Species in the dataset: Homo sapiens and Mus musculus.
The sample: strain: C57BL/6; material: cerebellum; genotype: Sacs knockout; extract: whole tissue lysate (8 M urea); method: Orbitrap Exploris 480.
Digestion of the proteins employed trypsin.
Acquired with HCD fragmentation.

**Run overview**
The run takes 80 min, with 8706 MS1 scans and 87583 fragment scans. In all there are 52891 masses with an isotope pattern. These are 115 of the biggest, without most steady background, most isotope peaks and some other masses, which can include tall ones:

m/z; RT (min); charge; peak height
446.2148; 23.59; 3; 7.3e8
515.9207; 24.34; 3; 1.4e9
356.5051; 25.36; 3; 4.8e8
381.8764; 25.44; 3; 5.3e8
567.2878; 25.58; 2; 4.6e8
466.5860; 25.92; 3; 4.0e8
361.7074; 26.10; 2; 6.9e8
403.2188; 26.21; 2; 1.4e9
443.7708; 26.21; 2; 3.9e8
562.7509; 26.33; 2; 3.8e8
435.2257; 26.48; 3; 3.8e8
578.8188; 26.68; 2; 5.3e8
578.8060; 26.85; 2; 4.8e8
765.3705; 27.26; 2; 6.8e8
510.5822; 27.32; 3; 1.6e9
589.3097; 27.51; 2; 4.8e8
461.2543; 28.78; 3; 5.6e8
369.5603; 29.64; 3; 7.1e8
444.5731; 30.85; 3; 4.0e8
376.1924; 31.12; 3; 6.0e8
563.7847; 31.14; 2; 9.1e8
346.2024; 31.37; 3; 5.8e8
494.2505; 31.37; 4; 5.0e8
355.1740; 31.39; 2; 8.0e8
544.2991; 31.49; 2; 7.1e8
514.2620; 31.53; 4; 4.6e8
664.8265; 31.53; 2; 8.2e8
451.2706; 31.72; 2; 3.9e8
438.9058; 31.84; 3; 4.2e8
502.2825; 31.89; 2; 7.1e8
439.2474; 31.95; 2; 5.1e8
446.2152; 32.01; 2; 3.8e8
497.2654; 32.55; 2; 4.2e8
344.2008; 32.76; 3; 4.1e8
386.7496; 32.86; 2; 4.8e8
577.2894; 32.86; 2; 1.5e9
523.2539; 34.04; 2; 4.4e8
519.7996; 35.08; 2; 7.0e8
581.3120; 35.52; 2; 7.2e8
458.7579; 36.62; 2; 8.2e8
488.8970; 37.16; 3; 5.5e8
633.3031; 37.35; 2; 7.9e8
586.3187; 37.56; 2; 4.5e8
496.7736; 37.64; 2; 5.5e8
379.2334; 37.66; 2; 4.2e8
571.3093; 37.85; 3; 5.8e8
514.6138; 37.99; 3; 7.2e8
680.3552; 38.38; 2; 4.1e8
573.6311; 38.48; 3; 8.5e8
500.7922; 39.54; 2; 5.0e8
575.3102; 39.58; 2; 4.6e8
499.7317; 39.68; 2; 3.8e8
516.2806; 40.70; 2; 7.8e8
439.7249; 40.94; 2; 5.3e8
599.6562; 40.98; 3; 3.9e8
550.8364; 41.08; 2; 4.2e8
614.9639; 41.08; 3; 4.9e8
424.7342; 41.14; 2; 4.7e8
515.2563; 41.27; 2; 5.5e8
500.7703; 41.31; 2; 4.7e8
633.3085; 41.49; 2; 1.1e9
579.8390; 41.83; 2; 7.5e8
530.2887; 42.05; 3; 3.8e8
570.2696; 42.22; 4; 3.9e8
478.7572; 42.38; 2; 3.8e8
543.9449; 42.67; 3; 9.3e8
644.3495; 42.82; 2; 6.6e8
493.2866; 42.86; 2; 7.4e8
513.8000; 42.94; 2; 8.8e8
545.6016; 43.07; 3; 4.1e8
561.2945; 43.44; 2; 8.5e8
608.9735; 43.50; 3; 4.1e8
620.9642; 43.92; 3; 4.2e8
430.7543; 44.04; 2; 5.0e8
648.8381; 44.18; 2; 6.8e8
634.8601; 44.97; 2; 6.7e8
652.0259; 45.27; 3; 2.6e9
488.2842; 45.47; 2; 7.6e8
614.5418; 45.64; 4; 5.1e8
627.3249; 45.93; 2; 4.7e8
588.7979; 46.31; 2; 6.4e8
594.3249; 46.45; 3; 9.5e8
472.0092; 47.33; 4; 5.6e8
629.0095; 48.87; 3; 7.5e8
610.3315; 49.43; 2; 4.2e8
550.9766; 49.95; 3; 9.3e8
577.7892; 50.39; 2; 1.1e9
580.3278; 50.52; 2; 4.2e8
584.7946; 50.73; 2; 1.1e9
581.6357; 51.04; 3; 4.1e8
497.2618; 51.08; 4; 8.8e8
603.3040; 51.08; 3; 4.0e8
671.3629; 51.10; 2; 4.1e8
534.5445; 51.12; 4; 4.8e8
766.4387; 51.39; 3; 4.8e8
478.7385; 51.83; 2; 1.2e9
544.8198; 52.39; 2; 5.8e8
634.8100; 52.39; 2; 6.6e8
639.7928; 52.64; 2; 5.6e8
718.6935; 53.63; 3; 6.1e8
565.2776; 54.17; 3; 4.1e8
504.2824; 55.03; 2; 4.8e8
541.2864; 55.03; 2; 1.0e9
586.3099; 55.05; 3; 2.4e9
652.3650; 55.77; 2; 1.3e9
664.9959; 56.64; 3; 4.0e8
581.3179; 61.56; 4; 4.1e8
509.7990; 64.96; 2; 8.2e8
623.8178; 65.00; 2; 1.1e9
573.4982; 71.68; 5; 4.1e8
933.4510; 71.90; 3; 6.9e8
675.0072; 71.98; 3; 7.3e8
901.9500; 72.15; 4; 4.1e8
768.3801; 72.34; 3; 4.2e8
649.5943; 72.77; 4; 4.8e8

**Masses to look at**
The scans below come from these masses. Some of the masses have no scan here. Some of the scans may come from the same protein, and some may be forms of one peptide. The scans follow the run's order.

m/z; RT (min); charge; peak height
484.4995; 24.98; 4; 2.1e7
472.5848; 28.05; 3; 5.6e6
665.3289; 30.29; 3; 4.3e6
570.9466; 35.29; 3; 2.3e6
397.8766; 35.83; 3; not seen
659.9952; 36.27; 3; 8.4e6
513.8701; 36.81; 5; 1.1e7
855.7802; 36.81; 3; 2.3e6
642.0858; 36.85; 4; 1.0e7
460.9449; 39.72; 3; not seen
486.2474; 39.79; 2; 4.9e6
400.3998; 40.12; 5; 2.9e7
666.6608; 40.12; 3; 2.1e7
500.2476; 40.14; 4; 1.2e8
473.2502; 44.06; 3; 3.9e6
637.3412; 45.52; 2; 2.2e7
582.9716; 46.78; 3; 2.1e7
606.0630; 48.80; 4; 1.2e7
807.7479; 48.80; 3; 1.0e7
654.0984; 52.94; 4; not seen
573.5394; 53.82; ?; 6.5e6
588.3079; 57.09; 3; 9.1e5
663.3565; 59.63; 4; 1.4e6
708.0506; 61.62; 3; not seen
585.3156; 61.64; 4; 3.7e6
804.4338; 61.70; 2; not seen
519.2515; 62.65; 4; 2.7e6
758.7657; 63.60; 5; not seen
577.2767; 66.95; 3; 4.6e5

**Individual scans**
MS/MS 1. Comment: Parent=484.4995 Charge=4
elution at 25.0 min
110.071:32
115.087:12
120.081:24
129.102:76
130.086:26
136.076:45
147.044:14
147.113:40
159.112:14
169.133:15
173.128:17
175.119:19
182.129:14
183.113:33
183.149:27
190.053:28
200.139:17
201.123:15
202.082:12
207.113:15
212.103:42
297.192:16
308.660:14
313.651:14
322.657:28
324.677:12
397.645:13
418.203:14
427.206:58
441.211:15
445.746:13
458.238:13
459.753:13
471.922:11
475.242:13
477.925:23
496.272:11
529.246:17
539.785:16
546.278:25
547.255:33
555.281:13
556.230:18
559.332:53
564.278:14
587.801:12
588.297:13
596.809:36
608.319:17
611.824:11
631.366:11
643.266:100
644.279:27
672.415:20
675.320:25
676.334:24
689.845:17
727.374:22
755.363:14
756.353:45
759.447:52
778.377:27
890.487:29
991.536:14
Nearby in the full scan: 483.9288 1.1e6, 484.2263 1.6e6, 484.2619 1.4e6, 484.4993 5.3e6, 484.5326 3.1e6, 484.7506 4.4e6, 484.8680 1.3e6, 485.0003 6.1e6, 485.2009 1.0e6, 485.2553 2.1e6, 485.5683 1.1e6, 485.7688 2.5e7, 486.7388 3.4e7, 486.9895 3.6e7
Ions assigned:
ion	m/z
y1 +K	147.113
y5	559.332
y6 +I	672.415
y7 +S	759.447
y8 +M	890.487
y8 2+	445.746
y9 +T	991.536
y9 2+	496.272
y10 2+ +S	539.785
y11 2+ +N	596.809
b5	547.255
b6 2+ +P	322.657
y1-H2O	129.102
y1-NH3	130.086
y11-H2O 2+	587.801
y11-NH3 2+	588.297
b5-H2O	529.246
b6-H2O 2+	313.651
Matches:
* MKGETPVNSTMSIGQARK (near certain, 99%)

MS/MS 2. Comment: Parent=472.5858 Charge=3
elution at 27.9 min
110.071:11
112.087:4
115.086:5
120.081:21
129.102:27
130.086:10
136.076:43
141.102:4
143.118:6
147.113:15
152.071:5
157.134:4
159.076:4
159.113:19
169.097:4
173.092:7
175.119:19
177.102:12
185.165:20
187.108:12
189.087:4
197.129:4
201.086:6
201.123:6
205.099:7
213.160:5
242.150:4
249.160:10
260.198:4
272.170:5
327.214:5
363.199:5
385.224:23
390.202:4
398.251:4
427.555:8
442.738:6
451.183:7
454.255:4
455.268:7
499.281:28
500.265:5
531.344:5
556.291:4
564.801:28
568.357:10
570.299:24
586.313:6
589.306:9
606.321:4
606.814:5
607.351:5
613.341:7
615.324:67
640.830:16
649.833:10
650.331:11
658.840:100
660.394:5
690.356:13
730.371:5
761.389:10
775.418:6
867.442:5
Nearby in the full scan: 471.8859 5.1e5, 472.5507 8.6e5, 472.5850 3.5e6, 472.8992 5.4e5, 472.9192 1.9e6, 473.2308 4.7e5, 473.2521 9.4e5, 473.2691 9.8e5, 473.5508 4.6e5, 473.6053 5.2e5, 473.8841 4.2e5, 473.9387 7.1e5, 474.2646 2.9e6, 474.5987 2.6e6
Ions assigned:
ion	m/z
y1 +R	175.119
y3 +ST	363.199
y5 +LH	613.341
y6 2+ +R	385.224
y7 2+ +D	442.738
y8 2+ +L	499.281
y9 2+ +M	564.801
y10 2+ +T	615.324
y11 2+ +S	658.840
b2 +VS	187.108
y7-NH3	867.442
y9-NH3 2+	556.291
y10-H2O 2+	606.321
y10-NH3 2+	606.814
y11-H2O 2+	649.833
y11-NH3 2+	650.331
b2-H2O	169.097
a2	159.113
int ST	189.087
immonium H	110.071
immonium R-NH3	112.087
Matches:
* VSTMLDRLHSTR (near certain, 99%)

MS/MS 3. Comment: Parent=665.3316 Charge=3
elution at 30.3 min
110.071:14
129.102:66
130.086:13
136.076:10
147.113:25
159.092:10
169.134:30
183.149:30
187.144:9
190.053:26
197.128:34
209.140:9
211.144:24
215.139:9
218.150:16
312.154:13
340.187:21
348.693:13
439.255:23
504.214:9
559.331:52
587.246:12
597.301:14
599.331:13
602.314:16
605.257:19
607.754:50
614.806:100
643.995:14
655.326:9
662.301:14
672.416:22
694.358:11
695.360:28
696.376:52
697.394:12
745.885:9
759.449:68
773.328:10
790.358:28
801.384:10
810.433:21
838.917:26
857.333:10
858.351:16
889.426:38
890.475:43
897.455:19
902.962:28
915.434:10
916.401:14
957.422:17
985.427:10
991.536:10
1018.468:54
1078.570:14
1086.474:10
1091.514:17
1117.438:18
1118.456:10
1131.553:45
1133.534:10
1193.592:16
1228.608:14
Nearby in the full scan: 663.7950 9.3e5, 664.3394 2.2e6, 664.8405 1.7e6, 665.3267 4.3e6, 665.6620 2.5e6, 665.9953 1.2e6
Ions assigned:
ion	m/z
y1 +K	147.113
y5	559.331
y6 +I	672.416
y7 +S	759.449
y9 +TM	991.536
y10 +S	1078.570
y1-H2O	129.102
y1-NH3	130.086
b10-H2O	1086.474
b17-H2O 2+	915.434
precursor-CH4SO 3+	643.995
Matches:
* [Carbamyl]-M[Oxidation]KGETPVNSTMSIGQARK (long shot, 25%)

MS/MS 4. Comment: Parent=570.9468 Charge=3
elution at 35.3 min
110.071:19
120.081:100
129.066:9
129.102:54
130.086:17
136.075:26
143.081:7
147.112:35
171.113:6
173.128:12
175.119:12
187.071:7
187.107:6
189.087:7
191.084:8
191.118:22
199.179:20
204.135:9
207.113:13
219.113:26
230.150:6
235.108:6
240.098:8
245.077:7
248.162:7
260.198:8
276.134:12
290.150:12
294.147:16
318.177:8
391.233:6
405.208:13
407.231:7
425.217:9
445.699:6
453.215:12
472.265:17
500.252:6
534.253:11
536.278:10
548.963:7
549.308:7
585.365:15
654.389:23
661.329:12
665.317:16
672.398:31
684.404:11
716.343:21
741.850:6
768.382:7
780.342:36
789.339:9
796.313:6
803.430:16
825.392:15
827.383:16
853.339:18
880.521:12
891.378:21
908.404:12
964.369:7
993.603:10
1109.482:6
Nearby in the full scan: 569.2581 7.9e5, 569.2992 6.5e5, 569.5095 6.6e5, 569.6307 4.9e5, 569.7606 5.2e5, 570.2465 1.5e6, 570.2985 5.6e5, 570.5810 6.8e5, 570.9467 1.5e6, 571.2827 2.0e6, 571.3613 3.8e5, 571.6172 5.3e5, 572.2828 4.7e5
Ions assigned:
ion	m/z
y1 +K	147.112
y2 +M[Oxidation]	294.147
y3 +L	407.231
y4 +E	536.278
y5 +E	665.317
y6 +D	780.342
y7 +Q	908.404
b5	585.365
b6 +S	672.398
b7 +M	803.430
y1-H2O	129.102
y1-NH3	130.086
y2-CH4SO	230.150
y6-CH4SO	716.343
y7-NH3	891.378
y7-H2O 2+	445.699
b6-H2O	654.389
Matches:
* KLTELSMQDEELM[Oxidation]K (near certain, 99%)
Probable second peptide in the scan: FAAYFQQGDM[Oxidation]ESNGK (3+, m/z 570.25): y2 204.135, b2 219.113, b3 290.150, y3 318.177, y4 405.208, b4 453.215, y5 534.253, y7 796.313, y8 853.339

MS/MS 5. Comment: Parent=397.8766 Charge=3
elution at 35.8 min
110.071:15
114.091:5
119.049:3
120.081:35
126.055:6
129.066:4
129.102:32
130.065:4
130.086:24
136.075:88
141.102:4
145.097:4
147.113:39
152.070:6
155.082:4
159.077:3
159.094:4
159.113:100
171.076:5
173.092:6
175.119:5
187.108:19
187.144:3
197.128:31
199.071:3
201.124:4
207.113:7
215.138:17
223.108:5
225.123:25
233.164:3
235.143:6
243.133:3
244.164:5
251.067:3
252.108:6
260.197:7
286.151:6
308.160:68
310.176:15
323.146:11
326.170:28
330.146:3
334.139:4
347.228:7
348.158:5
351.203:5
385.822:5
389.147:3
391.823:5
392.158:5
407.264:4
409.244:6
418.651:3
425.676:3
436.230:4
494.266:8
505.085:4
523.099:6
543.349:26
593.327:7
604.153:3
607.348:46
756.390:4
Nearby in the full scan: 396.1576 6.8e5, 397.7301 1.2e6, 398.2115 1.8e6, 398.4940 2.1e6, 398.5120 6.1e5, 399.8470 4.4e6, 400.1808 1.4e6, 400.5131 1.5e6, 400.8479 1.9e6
Ions assigned:
ion	m/z
y1 +K	147.113
y2 +L	260.197
y3 +F	407.264
y5 +GE	593.327
y6 +Y	756.390
b3 +ANH	323.146
b4 +I	436.230
y1-H2O	129.102
y1-NH3	130.086
int GEF	334.139
immonium H	110.071
immonium F	120.081
immonium Y	136.075
Matches:
* ANHIYGEFLK (near certain, 99%)

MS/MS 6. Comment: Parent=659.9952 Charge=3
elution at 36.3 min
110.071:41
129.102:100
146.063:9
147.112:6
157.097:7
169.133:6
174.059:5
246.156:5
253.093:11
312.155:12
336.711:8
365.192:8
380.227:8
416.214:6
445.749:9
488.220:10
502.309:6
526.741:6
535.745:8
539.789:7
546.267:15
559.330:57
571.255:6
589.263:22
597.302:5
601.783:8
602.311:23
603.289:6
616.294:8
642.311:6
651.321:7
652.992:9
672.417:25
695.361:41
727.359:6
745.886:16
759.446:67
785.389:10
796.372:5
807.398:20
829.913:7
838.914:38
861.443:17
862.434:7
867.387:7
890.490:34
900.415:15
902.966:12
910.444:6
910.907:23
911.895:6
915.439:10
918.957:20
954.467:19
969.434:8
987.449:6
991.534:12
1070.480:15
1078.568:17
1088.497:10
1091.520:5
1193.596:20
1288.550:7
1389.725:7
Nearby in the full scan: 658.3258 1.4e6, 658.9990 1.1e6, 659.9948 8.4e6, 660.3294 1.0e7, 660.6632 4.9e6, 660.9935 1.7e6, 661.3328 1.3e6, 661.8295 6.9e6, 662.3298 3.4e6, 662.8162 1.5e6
Ions assigned:
ion	m/z
y1 +K	147.112
y4 +QAR	502.309
y5 +G	559.330
y6 +I	672.417
y6 2+	336.711
y7 +S	759.446
y7 2+	380.227
y8 +M	890.490
y8 2+	445.749
y9 +T	991.534
y10 +S	1078.568
y10 2+	539.789
b8	900.415
b9 +S	987.449
b10 +T	1088.497
y1-H2O	129.102
y16-NH3 2+	829.913
b9-H2O	969.434
b10-H2O 2+	535.745
int KGET	416.214
Matches:
* [Carbamyl]-MKGETPVNSTMSIGQARK (long shot, 35%)

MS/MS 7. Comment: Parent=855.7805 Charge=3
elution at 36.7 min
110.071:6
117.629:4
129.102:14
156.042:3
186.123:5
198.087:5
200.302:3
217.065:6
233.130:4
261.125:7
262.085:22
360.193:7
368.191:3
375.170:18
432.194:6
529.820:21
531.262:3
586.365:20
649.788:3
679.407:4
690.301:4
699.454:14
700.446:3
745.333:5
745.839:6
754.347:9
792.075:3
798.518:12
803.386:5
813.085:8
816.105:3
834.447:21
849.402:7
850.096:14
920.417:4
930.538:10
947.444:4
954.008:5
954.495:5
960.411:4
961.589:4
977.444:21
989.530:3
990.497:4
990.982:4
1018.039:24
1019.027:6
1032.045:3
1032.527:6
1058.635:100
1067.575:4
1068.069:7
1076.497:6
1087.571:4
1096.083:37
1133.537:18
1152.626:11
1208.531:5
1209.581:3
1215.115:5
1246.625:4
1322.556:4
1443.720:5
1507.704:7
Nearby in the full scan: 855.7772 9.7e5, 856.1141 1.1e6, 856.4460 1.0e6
Ions assigned:
ion	m/z
y5	586.365
y6 +L	699.454
y7 +V	798.518
y8 +Y	961.589
y9 +P	1058.635
y9 2+	529.820
y12 2+ +NGK	679.407
y16 2+	954.008
y17 2+ +A	989.530
y18 2+ +G	1018.039
y19 2+ +V	1067.575
y20 2+ +G	1096.083
y21 2+ +L	1152.626
b2 +M[Oxidation]N	262.085
b3 +L	375.170
b4 +G	432.194
b5 +V	531.262
b11	1208.531
b12 +N	1322.556
b13 2+ +G	690.301
b14 +K	1507.704
b14 2+	754.347
b18 2+	990.497
y1-H2O	129.102
y20-NH3 2+	1087.571
b2-CH4SO	198.087
b4-CH4SO	368.191
b10-NH3	1076.497
b14-H2O 2+	745.333
b14-NH3 2+	745.839
precursor-CH4SO 3+	834.447
precursor-NH3 3+	850.096
int GK	186.123
int PY-CO	233.130
int PY	261.125
int PYV	360.193
y19 2+ iso1	1068.069
Matches:
* M[Oxidation]NLGVGAYRDDNGKPYVLPSVRK (near certain, 99%)

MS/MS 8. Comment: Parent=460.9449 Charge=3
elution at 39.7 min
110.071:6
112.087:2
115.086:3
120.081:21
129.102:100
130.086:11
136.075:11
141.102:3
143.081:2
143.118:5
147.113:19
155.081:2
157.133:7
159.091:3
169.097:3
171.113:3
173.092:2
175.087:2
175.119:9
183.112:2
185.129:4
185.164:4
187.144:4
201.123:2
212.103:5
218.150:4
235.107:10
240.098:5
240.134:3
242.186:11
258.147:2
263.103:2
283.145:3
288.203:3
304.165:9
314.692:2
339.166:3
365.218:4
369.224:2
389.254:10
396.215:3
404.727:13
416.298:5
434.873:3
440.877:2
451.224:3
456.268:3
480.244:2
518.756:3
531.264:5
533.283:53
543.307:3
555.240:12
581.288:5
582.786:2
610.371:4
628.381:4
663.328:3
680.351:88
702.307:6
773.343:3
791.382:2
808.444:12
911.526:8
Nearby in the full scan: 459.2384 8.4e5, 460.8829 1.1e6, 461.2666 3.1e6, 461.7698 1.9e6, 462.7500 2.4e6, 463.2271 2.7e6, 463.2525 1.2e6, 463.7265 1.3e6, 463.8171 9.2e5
Ions assigned:
ion	m/z
y1 +K	147.113
y3 +LR	416.298
y5 +PD	628.381
y5 2+	314.692
y8 +LT[Dehydrated]S	911.526
y8 2+	456.268
b2 +IA	185.129
y1-H2O	129.102
y1-NH3	130.086
y5-H2O	610.371
a2	157.133
immonium R-NH3	112.087
Matches:
* IAATILT[Dehydrated]SPDLRK (long shot, 20%)
* IAATILTS[Dehydrated]PDLRK (long shot, 10%)

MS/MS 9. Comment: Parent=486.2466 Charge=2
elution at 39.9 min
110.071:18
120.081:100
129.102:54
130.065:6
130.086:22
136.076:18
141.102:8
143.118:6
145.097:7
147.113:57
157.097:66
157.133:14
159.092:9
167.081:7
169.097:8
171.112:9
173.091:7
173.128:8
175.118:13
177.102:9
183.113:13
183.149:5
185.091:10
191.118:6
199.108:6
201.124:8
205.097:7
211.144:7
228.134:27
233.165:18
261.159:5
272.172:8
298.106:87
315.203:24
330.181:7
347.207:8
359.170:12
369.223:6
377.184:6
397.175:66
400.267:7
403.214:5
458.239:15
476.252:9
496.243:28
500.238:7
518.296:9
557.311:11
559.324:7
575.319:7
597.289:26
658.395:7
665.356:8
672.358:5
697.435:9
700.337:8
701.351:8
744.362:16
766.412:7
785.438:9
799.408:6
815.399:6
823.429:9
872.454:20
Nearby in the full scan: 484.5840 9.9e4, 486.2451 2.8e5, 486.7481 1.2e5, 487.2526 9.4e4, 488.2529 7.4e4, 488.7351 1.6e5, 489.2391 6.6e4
Ions assigned:
ion	m/z
y1 +K	147.113
y2 +C[Trioxidation]	298.106
y3 +V	397.175
y4 +V	496.243
y5 +T	597.289
y6 +F	744.362
y7 +A	815.399
b2 +VG	157.097
b3 +A	228.134
b5 +FT	476.252
b6 +V	575.319
y1-NH3	130.086
b5-H2O	458.239
b6-H2O	557.311
a2	129.102
int TV-CO	173.128
int TV-H2O	183.113
int TV	201.124
int GAFT	377.184
immonium F	120.081
Matches:
* VGAFTVVC[Trioxidation]K (very likely, 90%)

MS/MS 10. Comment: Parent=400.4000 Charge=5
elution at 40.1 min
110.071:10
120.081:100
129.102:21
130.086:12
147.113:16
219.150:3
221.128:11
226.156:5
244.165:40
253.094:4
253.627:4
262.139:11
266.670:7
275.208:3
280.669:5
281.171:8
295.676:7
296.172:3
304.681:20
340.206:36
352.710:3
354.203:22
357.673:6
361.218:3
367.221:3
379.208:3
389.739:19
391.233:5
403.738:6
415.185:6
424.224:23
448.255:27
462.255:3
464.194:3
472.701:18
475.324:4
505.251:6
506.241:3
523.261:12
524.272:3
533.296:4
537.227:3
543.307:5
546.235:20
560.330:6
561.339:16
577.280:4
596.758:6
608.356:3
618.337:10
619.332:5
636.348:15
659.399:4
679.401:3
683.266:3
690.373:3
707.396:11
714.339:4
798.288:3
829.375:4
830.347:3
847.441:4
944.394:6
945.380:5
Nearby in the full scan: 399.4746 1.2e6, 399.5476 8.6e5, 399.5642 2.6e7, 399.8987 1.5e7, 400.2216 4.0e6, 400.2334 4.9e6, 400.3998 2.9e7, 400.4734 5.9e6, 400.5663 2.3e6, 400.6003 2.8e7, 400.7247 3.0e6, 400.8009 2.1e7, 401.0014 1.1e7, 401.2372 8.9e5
Ions assigned:
ion	m/z
y1 +K	147.113
y2 +D	262.139
y4 +TV	462.255
y5 +D	577.280
y6 +H	714.339
y6 2+	357.673
y7 +D	829.375
y7 2+	415.185
y8 +D	944.394
y8 2+	472.701
y9 2+ +F	546.235
y10 2+ +T	596.758
b5	560.330
b5 2+	280.669
b6 +F	707.396
b6 2+	354.203
b7 2+ +V	403.738
y1-H2O	129.102
y1-NH3	130.086
y8-NH3 2+	464.194
y9-H2O 2+	537.227
b5-NH3	543.307
b6-NH3	690.373
a6	679.401
int DH	253.094
immonium H	110.071
immonium F	120.081
Matches:
* KRGFAFVTFDDHDTVDK (near certain, 99%)
Probable second peptide in the scan: LQHGSILGFPK (3+, m/z 399.56): y2 244.165, b3 379.208, y3 391.233, y4 448.255, b5 523.261, y5 561.339, b6 636.348

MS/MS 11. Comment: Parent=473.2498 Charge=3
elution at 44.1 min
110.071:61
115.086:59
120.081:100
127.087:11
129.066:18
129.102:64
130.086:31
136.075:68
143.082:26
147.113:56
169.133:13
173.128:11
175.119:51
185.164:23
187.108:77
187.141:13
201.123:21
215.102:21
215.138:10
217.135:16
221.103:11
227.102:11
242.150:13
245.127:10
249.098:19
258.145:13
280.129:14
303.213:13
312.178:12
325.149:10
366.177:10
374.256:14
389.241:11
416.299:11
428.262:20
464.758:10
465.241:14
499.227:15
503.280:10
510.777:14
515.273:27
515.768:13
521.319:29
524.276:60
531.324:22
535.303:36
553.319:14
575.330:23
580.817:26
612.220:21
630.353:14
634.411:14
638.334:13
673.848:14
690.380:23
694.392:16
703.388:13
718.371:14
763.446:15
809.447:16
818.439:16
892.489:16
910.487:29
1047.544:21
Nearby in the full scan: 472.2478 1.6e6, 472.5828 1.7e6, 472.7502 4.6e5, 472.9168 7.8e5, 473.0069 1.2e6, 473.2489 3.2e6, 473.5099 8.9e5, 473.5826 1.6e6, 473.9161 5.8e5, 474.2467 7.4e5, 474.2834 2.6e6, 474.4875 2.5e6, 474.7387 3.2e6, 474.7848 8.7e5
Ions assigned:
ion	m/z
y1 +K	147.113
y3 +LE	389.241
y7	809.447
y8 +T	910.487
y9 +H	1047.544
y9 2+	524.276
y10 2+ +I	580.817
y11 2+ +D	638.334
y12 2+ +A	673.848
b2 +AA	143.082
y1-H2O	129.102
y1-NH3	130.086
y2-H2O	258.145
y9-H2O 2+	515.273
y9-NH3 2+	515.768
a2	115.086
int SV	187.108
int DIH	366.177
immonium H	110.071
immonium F	120.081
Matches:
* AADIHTFSSVLEK (near certain, 99%)

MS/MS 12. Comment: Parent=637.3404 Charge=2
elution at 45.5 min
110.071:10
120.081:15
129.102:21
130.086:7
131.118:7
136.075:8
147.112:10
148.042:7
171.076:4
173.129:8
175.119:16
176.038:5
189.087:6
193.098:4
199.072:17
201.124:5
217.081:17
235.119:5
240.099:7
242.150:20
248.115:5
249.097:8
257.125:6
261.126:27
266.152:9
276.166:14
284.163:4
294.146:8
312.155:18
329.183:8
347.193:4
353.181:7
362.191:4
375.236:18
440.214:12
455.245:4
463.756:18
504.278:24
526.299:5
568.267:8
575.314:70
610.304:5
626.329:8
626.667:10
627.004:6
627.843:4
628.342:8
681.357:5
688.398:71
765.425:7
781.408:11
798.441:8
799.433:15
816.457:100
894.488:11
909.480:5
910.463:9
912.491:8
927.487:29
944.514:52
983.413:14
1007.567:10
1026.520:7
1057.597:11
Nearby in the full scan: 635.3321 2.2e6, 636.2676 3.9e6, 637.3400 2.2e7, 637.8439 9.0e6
Ions assigned:
ion	m/z
y1 +R	175.119
y2 +T	276.166
y3 +V	375.236
y4 +E	504.278
y5 +A	575.314
y6 +L	688.398
y7 +Q	816.457
y8 +Q	944.514
y9 +L	1057.597
b2 +ES	217.081
y7-H2O	798.441
y7-NH3	799.433
y8-NH3	927.487
y8-H2O 2+	463.756
b2-H2O	199.072
b3-H2O	312.155
b4-H2O	440.214
b5-H2O	568.267
b6-H2O	681.357
a2	189.087
int SL-CO	173.129
int SL	201.124
int LQ	242.150
int QQ	257.125
int SLQ	329.183
Matches:
* ESLQQLAEVTR (near certain, 99%)

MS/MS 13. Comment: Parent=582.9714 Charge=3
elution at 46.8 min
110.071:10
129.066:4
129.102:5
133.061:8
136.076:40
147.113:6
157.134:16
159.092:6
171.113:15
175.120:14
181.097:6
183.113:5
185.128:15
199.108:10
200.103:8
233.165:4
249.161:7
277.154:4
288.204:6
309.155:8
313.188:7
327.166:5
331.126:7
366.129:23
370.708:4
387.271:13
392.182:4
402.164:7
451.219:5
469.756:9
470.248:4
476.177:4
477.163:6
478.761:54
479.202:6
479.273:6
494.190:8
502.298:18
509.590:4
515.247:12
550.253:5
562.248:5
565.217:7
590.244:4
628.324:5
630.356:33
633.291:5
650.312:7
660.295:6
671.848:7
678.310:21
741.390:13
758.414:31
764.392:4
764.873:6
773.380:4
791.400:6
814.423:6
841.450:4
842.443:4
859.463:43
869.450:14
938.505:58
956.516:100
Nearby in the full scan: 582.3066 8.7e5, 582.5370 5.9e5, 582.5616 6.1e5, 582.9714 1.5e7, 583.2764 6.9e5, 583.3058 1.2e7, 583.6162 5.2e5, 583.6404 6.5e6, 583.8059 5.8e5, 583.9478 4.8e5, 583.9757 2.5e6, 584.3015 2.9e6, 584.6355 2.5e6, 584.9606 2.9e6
Ions assigned:
ion	m/z
y1 +R	175.120
y2 +L	288.204
y3 +V	387.271
y4 +D	502.298
y5 +Q	630.356
y6 +Q	758.414
y7 +T	859.463
y8 +P	956.516
y8 2+	478.761
b2 +IA	185.128
b3 +Q	313.188
b5 +SD	515.247
b6 +Y	678.310
b7 +I	791.400
y6-NH3	741.390
y6-H2O 2+	370.708
y7-H2O	841.450
y7-NH3	842.443
y8-H2O	938.505
y8-H2O 2+	469.756
y8-NH3 2+	470.248
b6-H2O	660.295
b7-H2O	773.380
a2	157.134
a6	650.312
int PT-CO	171.113
int PT-H2O	181.097
int PT	199.108
int AQ	200.103
int YI-CO	249.161
int YI	277.154
int PTQ-H2O	309.155
int PTQ	327.166
int QSD	331.126
int SDY	366.129
int DYI	392.182
int AQSD	402.164
int QSDY	494.190
immonium Y	136.076
Matches:
* IAQSDYIPTQQDVLR (near certain, 99%)

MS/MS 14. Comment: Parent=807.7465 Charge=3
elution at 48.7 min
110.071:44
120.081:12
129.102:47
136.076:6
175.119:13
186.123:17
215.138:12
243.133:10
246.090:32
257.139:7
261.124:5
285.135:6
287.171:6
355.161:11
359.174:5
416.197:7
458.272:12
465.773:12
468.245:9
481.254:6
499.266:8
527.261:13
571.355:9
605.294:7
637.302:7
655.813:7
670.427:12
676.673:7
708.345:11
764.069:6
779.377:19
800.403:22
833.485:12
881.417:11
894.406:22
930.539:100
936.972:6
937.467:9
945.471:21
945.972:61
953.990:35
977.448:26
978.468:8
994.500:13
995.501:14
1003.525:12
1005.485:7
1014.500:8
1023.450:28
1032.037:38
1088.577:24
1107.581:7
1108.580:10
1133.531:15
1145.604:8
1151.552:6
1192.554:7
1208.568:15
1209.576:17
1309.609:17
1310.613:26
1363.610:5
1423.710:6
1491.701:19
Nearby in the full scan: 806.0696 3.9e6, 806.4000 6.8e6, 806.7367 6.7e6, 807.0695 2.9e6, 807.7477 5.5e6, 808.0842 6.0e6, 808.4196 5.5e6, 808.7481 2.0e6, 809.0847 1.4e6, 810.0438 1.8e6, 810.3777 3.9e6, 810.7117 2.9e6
Ions assigned:
ion	m/z
y1 +R	175.119
y4 +PSV	458.272
y5 +L	571.355
y6 +V	670.427
y7 +Y	833.485
y8 +P	930.539
y8 2+	465.773
y17 2+	953.990
y18 2+ +V	1003.525
y19 2+ +G	1032.037
y20 2+ +L	1088.577
y21 2+ +N	1145.604
y21 3+	764.069
b2 +MN	246.090
b3 +L	359.174
b4 +G	416.197
b13	1363.610
b14 +K	1491.701
immonium Y	136.076
Matches:
* MNLGVGAYRDDNGKPYVLPSVR (near certain, 99%)

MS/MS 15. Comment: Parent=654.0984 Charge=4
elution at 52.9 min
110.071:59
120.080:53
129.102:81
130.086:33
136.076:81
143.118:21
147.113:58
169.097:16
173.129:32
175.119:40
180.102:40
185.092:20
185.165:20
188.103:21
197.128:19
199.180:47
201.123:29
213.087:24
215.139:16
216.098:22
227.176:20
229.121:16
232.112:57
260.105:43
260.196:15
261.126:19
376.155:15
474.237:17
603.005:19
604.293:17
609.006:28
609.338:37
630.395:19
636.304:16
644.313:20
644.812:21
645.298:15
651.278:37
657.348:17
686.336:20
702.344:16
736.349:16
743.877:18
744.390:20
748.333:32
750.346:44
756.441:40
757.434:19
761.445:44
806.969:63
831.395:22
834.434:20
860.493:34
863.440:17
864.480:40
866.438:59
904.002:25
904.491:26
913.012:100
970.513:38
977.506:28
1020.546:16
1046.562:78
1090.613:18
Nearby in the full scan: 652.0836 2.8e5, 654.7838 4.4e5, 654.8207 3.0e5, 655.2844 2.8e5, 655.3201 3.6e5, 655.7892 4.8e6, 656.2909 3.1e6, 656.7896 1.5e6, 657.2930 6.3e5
Ions assigned:
ion	m/z
y1 +K	147.113
y2 +L	260.196
y13 2+	756.441
y14 2+ +T	806.969
y15 2+ +D	864.480
y16 2+ +P	913.012
y16 3+	609.006
y17 2+ +D	970.513
b2 +C[Carbamidomethyl]V	260.105
b4 +LT	474.237
y1-H2O	129.102
y1-NH3	130.086
y16-H2O 2+	904.002
y16-NH3 2+	904.491
a2	232.112
y16 3+ iso1	609.338
Matches:
* C[Carbamidomethyl]VLTTVDPDTGIIDRKEPLETLK (very likely, 90%)

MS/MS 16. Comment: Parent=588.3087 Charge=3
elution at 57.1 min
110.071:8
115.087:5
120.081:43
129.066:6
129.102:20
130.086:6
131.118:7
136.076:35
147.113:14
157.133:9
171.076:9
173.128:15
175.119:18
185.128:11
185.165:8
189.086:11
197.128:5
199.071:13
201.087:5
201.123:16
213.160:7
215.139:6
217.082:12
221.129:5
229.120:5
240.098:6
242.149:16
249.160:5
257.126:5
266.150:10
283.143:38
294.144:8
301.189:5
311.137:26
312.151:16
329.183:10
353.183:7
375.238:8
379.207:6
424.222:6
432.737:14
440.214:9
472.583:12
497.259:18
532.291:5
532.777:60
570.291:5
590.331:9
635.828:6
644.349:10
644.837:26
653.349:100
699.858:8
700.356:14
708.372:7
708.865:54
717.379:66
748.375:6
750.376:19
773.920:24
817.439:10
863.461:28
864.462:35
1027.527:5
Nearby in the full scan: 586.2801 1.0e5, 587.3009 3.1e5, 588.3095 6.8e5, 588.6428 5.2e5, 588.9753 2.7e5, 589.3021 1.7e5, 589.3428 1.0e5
Relative to scan 12, this peptide measures about 489.24 Da heavier. Shared peaks include scan 12's b2 and y1. Shifted by that mass: scan 12's y3 to 864.462 (y7 here).
Ions assigned:
ion	m/z
y1 +R	175.119
y3 +GF	379.207
y7	864.462
y7 2+	432.737
y8 2+ +E	497.259
y9 2+ +A	532.777
y11 2+ +QL	653.349
y12 2+ +Q	717.379
y13 2+ +L	773.920
y14 2+ +S	817.439
b2 +ES	217.082
y6-NH3	748.375
y7-NH3 2+	424.222
y11-H2O 2+	644.349
y11-NH3 2+	644.837
y12-H2O 2+	708.372
y12-NH3 2+	708.865
b2-H2O	199.071
b4-H2O	440.214
a2	189.086
int LA-CO	157.133
int SL-CO	173.128
int LA	185.128
int AE	201.087
int SL	201.123
int EV	229.120
int LQ	242.149
int QQ	257.126
int SLQ	329.183
immonium F	120.081
Matches:
* ESLQQLAEVTREGFR (near certain, 99%)

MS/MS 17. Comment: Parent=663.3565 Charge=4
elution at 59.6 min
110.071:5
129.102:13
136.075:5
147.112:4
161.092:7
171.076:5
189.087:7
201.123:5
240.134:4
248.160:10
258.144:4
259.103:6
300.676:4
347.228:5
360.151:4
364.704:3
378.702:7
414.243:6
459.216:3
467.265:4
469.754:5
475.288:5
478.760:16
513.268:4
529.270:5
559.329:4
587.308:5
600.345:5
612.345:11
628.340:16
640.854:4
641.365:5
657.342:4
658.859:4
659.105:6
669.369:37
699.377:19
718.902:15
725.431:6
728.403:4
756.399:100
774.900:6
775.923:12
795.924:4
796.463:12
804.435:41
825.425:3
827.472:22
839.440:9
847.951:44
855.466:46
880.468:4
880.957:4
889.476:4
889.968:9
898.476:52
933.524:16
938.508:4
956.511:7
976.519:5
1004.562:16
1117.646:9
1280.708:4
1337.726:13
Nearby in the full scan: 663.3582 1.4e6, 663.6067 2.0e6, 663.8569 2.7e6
Ions assigned:
ion	m/z
y1 +K	147.112
y2 +T	248.160
y3 +V	347.228
y4 +Q	475.288
y5 +H	612.345
y6 +I	725.431
y7 +A	796.463
y8 +H	933.524
y8 2+	467.265
y9 +A	1004.562
y10 +L	1117.646
y10 2+	559.329
y11 +Y	1280.708
y11 2+	640.854
y12 +G	1337.726
y12 2+	669.369
y13 2+ +V	718.902
y14 2+ +N	775.923
y15 2+ +G	804.435
y16 2+ +S	847.951
y17 2+ +T	898.476
y19 2+ +GV	976.519
b5	529.270
b6 +V	628.340
b7 +A	699.377
b8 +G	756.399
b8 2+	378.702
b9 +V	855.466
b10 +T	956.511
b10 2+	478.760
b14 2+	657.342
y1-H2O	129.102
y15-NH3 2+	795.924
y16-NH3 2+	839.440
y17-H2O 2+	889.476
y17-NH3 2+	889.968
b10-H2O	938.508
b10-H2O 2+	469.754
b11-H2O 2+	513.268
a6	600.345
a8	728.403
a9	827.472
precursor-H2O 4+	658.859
precursor-NH3 4+	659.105
int TS-CO	161.092
int TS-H2O	171.076
int TS	189.087
int IS	201.123
int SVA-H2O	240.134
int SVA	258.144
int SGN	259.103
int TSGN	360.151
int GRIS	414.243
immonium H	110.071
immonium Y	136.075
Matches:
* DGRISVAGVTSGNVGYLAHAIHQVTK (near certain, 99%)

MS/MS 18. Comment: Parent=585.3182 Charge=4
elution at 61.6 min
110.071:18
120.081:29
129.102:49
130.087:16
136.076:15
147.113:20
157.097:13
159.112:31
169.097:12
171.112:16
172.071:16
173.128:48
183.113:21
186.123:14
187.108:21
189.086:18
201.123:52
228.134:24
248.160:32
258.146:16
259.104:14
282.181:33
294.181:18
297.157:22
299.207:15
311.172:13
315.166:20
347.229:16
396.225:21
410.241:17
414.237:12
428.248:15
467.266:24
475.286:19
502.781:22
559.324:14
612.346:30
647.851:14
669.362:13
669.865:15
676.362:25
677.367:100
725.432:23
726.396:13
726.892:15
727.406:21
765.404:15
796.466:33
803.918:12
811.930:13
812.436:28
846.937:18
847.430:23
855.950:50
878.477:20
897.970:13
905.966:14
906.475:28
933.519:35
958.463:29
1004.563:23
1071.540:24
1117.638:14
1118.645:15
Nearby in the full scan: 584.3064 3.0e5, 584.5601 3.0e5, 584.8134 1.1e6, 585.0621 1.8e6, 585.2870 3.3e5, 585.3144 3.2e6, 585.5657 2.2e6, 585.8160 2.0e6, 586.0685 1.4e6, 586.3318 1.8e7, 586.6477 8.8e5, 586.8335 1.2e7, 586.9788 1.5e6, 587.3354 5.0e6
Ions assigned: none
Matches: no reliable match

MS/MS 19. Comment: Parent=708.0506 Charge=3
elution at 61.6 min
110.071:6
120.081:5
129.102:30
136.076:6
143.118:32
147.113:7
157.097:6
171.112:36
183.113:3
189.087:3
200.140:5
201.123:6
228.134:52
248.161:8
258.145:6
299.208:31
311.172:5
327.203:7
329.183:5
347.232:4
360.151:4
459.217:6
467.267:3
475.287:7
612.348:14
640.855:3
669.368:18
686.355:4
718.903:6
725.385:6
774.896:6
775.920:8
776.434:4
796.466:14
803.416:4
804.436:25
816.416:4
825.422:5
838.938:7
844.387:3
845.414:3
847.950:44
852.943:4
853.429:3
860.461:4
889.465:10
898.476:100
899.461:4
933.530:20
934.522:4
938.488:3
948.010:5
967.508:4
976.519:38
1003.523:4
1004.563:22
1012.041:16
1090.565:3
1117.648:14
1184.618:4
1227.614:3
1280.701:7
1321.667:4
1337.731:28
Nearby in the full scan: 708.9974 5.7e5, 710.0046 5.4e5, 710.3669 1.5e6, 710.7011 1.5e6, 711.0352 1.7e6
Relative to scan 17, the neutral mass is about 528.27 Da lighter. The peaks in common include scan 17's y12, y12 2+, y13 2+, y14 2+, y15 2+, y16 2+, y17 2+ and y19 2+. Moved by the same mass: that scan's b7 to 171.112 (b2 here), b8 to 228.134 (b3 here), b9 to 327.203 (b4 here).
Ions assigned:
ion	m/z
y1 +K	147.113
y2 +T	248.161
y3 +V	347.232
y4 +Q	475.287
y5 +H	612.348
y7 +AI	796.466
y8 +H	933.530
y8 2+	467.267
y9 +A	1004.563
y10 +L	1117.648
y11 +Y	1280.701
y11 2+	640.855
y12 +G	1337.731
y12 2+	669.368
y13 2+ +V	718.903
y14 2+ +N	775.920
y15 2+ +G	804.436
y16 2+ +S	847.950
y17 2+ +T	898.476
y18 2+ +V	948.010
y19 2+ +G	976.519
y20 2+ +A	1012.041
b2 +VA	171.112
b3 +G	228.134
b4 +V	327.203
y1-H2O	129.102
y16-H2O 2+	838.938
y17-H2O 2+	889.465
y19-H2O 2+	967.508
y20-NH3 2+	1003.523
a2	143.118
a3	200.140
a4	299.208
int GV	157.097
int VT-H2O	183.113
int TS	189.087
int VT	201.123
int GVT	258.145
int QVT-H2O	311.172
int QVT	329.183
int TSGN	360.151
immonium H	110.071
immonium Y	136.076
Matches:
* VAGVTSGNVGYLAHAIHQVTK (near certain, 99%)

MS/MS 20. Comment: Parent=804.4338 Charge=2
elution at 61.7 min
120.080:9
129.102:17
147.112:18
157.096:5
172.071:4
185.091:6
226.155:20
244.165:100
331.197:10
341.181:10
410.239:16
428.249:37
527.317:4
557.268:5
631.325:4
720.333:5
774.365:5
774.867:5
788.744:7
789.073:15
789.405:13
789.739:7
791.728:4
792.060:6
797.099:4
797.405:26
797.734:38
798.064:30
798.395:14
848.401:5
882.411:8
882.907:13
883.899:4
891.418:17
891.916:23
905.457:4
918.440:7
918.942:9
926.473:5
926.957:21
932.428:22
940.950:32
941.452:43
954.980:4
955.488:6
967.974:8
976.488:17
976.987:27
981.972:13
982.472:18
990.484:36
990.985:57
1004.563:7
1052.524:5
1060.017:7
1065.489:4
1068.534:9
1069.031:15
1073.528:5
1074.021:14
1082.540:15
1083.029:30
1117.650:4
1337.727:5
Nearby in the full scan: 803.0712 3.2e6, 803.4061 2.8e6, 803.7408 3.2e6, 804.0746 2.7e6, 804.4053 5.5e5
Against scan 19, this peptide measures about 514.28 Da lighter. Shared peaks include that scan's y1, y9, y10 and y12.
Ions assigned:
ion	m/z
y1 +K	147.112
y9	1004.563
y10 +L	1117.650
y12 +GY	1337.727
b2 +GN	172.071
b12 2+	631.325
y1-H2O	129.102
Matches:
* GNVGYLAHAIHQVTK (toss-up, 55%)
* AEPEAIPERRQSPK (long shot, 5%)

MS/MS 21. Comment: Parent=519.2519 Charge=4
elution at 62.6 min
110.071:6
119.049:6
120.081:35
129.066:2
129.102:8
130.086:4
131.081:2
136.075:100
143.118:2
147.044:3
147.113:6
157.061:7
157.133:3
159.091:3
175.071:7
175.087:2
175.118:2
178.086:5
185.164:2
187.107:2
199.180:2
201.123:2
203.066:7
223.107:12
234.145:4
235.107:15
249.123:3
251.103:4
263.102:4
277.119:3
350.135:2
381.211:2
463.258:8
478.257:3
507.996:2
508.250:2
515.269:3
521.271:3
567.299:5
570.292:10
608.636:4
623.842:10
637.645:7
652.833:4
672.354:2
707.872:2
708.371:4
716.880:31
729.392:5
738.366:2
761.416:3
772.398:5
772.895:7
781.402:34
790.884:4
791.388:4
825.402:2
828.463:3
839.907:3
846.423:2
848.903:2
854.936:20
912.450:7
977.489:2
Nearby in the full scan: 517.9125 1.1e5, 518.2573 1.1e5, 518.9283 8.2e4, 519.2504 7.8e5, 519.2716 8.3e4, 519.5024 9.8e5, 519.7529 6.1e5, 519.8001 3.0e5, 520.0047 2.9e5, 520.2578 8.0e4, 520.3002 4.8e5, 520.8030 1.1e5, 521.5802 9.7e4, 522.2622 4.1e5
Ions assigned:
ion	m/z
y1 +K	147.113
y2 +S	234.145
y6	761.416
y6 2+	381.211
y8 +SE	977.489
y9 2+ +R	567.299
y10 2+ +L	623.842
y11 2+ +W	716.880
y11 3+	478.257
y12 2+ +E	781.402
y12 3+	521.271
y13 2+ +F	854.936
y13 3+	570.292
y14 2+ +D	912.450
y14 3+	608.636
y15 3+ +S	637.645
b2 +YS	251.103
y1-H2O	129.102
y1-NH3	130.086
y11-H2O 2+	707.872
y11-NH3 2+	708.371
y12-H2O 2+	772.398
y12-NH3 2+	772.895
y13-NH3 2+	846.423
a2	223.107
int SD-CO	175.071
int SD	203.066
int DF-CO	235.107
int FE-CO	249.123
int DF	263.102
int FE	277.119
int SDF	350.135
immonium F	120.081
immonium Y	136.075
immonium W	159.091
Matches:
* YSDFEWLRSELERESK (near certain, 99%)

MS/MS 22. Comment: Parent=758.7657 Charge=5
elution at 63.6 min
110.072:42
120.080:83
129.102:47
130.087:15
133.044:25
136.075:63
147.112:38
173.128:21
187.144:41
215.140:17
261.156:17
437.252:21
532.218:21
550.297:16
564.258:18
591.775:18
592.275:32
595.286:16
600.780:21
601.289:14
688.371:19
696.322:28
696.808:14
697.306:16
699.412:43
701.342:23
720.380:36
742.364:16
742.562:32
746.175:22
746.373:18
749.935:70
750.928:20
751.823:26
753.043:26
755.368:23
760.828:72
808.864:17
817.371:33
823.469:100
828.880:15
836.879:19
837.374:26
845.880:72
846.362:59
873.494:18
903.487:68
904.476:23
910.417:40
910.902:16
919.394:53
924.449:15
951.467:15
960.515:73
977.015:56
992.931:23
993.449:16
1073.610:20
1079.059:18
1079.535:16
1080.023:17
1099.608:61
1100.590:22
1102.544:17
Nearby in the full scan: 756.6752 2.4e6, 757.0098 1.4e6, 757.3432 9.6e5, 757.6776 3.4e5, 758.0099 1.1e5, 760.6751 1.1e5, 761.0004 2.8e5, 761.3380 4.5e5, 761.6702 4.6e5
Ions assigned:
ion	m/z
y1 +K	147.112
y9	1099.608
y12 2+ +GLK	699.412
y13 2+ +T	749.935
y14 2+ +F	823.469
y15 2+ +C[Carbamidomethyl]	903.487
y16 2+ +F	977.015
y18 2+ +GM[Oxidation]	1079.059
b9 2+	532.218
b12 2+ +ITD	696.808
b13 2+ +Q	760.828
b14 2+ +I	817.371
b15 2+ +G	845.880
b15 3+	564.258
b16 2+ +M[Oxidation]	919.394
b17 2+ +F	992.931
y1-H2O	129.102
y1-NH3	130.087
b13-H2O 2+	751.823
b14-NH3 2+	808.864
b15-H2O 2+	836.879
b15-NH3 2+	837.374
b16-NH3 2+	910.902
precursor-NH3 5+	755.368
int IT-CO	187.144
int IT	215.140
immonium H	110.072
immonium F	120.080
immonium C(cam)	133.044
b12 2+ iso1	697.306
Matches:
* EGSSHNWQHITDQIGM[Oxidation]FC[Carbamidomethyl]FTGLKPEQVERLTK (very likely, 90%)

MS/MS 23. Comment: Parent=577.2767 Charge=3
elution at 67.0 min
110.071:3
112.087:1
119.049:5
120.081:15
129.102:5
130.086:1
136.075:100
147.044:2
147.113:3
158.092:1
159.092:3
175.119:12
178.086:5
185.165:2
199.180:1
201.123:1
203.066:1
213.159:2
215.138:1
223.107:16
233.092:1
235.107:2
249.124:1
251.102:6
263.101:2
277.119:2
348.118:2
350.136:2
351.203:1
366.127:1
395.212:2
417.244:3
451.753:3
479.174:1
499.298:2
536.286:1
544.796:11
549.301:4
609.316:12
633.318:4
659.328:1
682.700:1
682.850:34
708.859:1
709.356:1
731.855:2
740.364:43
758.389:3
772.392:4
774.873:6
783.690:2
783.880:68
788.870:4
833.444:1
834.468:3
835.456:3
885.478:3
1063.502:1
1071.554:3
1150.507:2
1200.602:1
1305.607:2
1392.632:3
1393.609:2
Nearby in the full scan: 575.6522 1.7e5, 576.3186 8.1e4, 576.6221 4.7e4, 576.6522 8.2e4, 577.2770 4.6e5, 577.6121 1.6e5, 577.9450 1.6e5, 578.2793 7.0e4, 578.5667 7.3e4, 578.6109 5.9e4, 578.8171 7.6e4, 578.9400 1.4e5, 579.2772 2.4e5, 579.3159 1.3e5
Compared with scan 21, the neutral mass is about 344.17 Da lighter. Shared peaks include scan 21's b2. Shifted by that mass, divided by the ion's charge: scan 21's y6 to 417.244 (y3 here), y8 to 633.318 (y5 here), y9 2+ to 395.212 (y6 2+ here), y10 2+ to 451.753 (y7 2+ here), y11 2+ to 544.796 (y8 2+ here).
Ions assigned:
ion	m/z
y1 +R	175.119
y3 +LE	417.244
y5 +SE	633.318
y6 2+ +R	395.212
y7 2+ +L	451.753
y8 2+ +W	544.796
y9 2+ +E	609.316
y10 2+ +F	682.850
y11 2+ +D	740.364
y12 2+ +S	783.880
b2 +YS	251.102
b3 +D	366.127
y1-NH3	158.092
y6-NH3	772.392
y7-NH3	885.478
y8-NH3	1071.554
y8-NH3 2+	536.286
y9-NH3	1200.602
y11-NH3 2+	731.855
y12-H2O 2+	774.873
b2-H2O	233.092
b3-H2O	348.118
a2	223.107
int SD	203.066
int DF-CO	235.107
int FE-CO	249.124
int DF	263.101
int FE	277.119
int SDF	350.136
int SDFE	479.174
immonium R-NH3	112.087
immonium F	120.081
immonium Y	136.075
immonium W	159.092
Matches:
* YSDFEWLRSELER (near certain, 99%)

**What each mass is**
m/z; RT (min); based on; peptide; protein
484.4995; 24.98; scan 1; MKGETPVNSTMSIGQARK; Gng3
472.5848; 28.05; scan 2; VSTMLDRLHSTR; Trio
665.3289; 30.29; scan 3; [Carbamyl]-M[Oxidation]KGETPVNSTMSIGQARK (only a guess); Gng3, if the peptide is right
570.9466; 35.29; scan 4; KLTELSMQDEELM[Oxidation]K; Timm10
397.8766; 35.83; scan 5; ANHIYGEFLK; Pitpnm3
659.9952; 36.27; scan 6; [Carbamyl]-MKGETPVNSTMSIGQARK (only a guess); Gng3, if the peptide is right
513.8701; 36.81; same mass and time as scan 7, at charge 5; M[Oxidation]NLGVGAYRDDNGKPYVLPSVRK; Got2
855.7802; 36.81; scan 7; M[Oxidation]NLGVGAYRDDNGKPYVLPSVRK; Got2
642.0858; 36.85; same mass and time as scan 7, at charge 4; M[Oxidation]NLGVGAYRDDNGKPYVLPSVRK; Got2
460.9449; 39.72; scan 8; IAATILT[Dehydrated]SPDLRK (only a guess); Got2, if the peptide is right
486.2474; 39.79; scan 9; VGAFTVVC[Trioxidation]K; Got2
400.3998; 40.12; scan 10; KRGFAFVTFDDHDTVDK; Hnrnpa3
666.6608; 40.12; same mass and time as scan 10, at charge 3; KRGFAFVTFDDHDTVDK; Hnrnpa3
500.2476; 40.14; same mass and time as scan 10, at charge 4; KRGFAFVTFDDHDTVDK; Hnrnpa3
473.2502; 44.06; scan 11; AADIHTFSSVLEK; Pitpnm3
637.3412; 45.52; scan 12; ESLQQLAEVTR; Prkcsh
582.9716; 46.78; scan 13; IAQSDYIPTQQDVLR; Gnai2
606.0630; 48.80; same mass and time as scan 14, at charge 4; MNLGVGAYRDDNGKPYVLPSVR; Got2
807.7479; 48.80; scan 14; MNLGVGAYRDDNGKPYVLPSVR; Got2
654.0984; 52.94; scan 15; C[Carbamidomethyl]VLTTVDPDTGIIDRKEPLETLK; Mtarc2
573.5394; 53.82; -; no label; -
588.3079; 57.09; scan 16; ESLQQLAEVTREGFR; Prkcsh
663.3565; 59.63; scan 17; DGRISVAGVTSGNVGYLAHAIHQVTK; Got2
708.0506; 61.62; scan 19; VAGVTSGNVGYLAHAIHQVTK; Got2
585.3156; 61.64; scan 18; no label; -
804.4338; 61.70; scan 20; GNVGYLAHAIHQVTK (uncertain); Got2, if the peptide is right
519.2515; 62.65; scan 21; YSDFEWLRSELERESK; Snx3
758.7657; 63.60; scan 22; EGSSHNWQHITDQIGM[Oxidation]FC[Carbamidomethyl]FTGLKPEQVERLTK; Got2
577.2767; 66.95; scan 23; YSDFEWLRSELER; Snx3

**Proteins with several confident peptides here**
- Scans 5 and 11: 2 peptides of Membrane-associated phosphatidylinositol transfer protein 3 (Pitpnm3, Q3UHE1). These scans cover residues 151-163 and 240-249 of its 974 residues.
- Scans 7, 9, 14, 17, 19 and 22: 6 peptides of Aspartate aminotransferase, mitochondrial (Got2, P05202). These scans cover residues 60-82, 288-296, 365-396 and 405-430 of its 430 residues. Scans 8 and 20 may belong here too.
- Scans 12 and 16: 2 peptides of Glucosidase 2 subunit beta (Prkcsh, O08795). These scans cover residues 125-139 of its 521 residues.
- Scans 21 and 23: 2 peptides of Sorting nexin-3 (Snx3, O70492). These scans cover residues 71-86 of its 162 residues.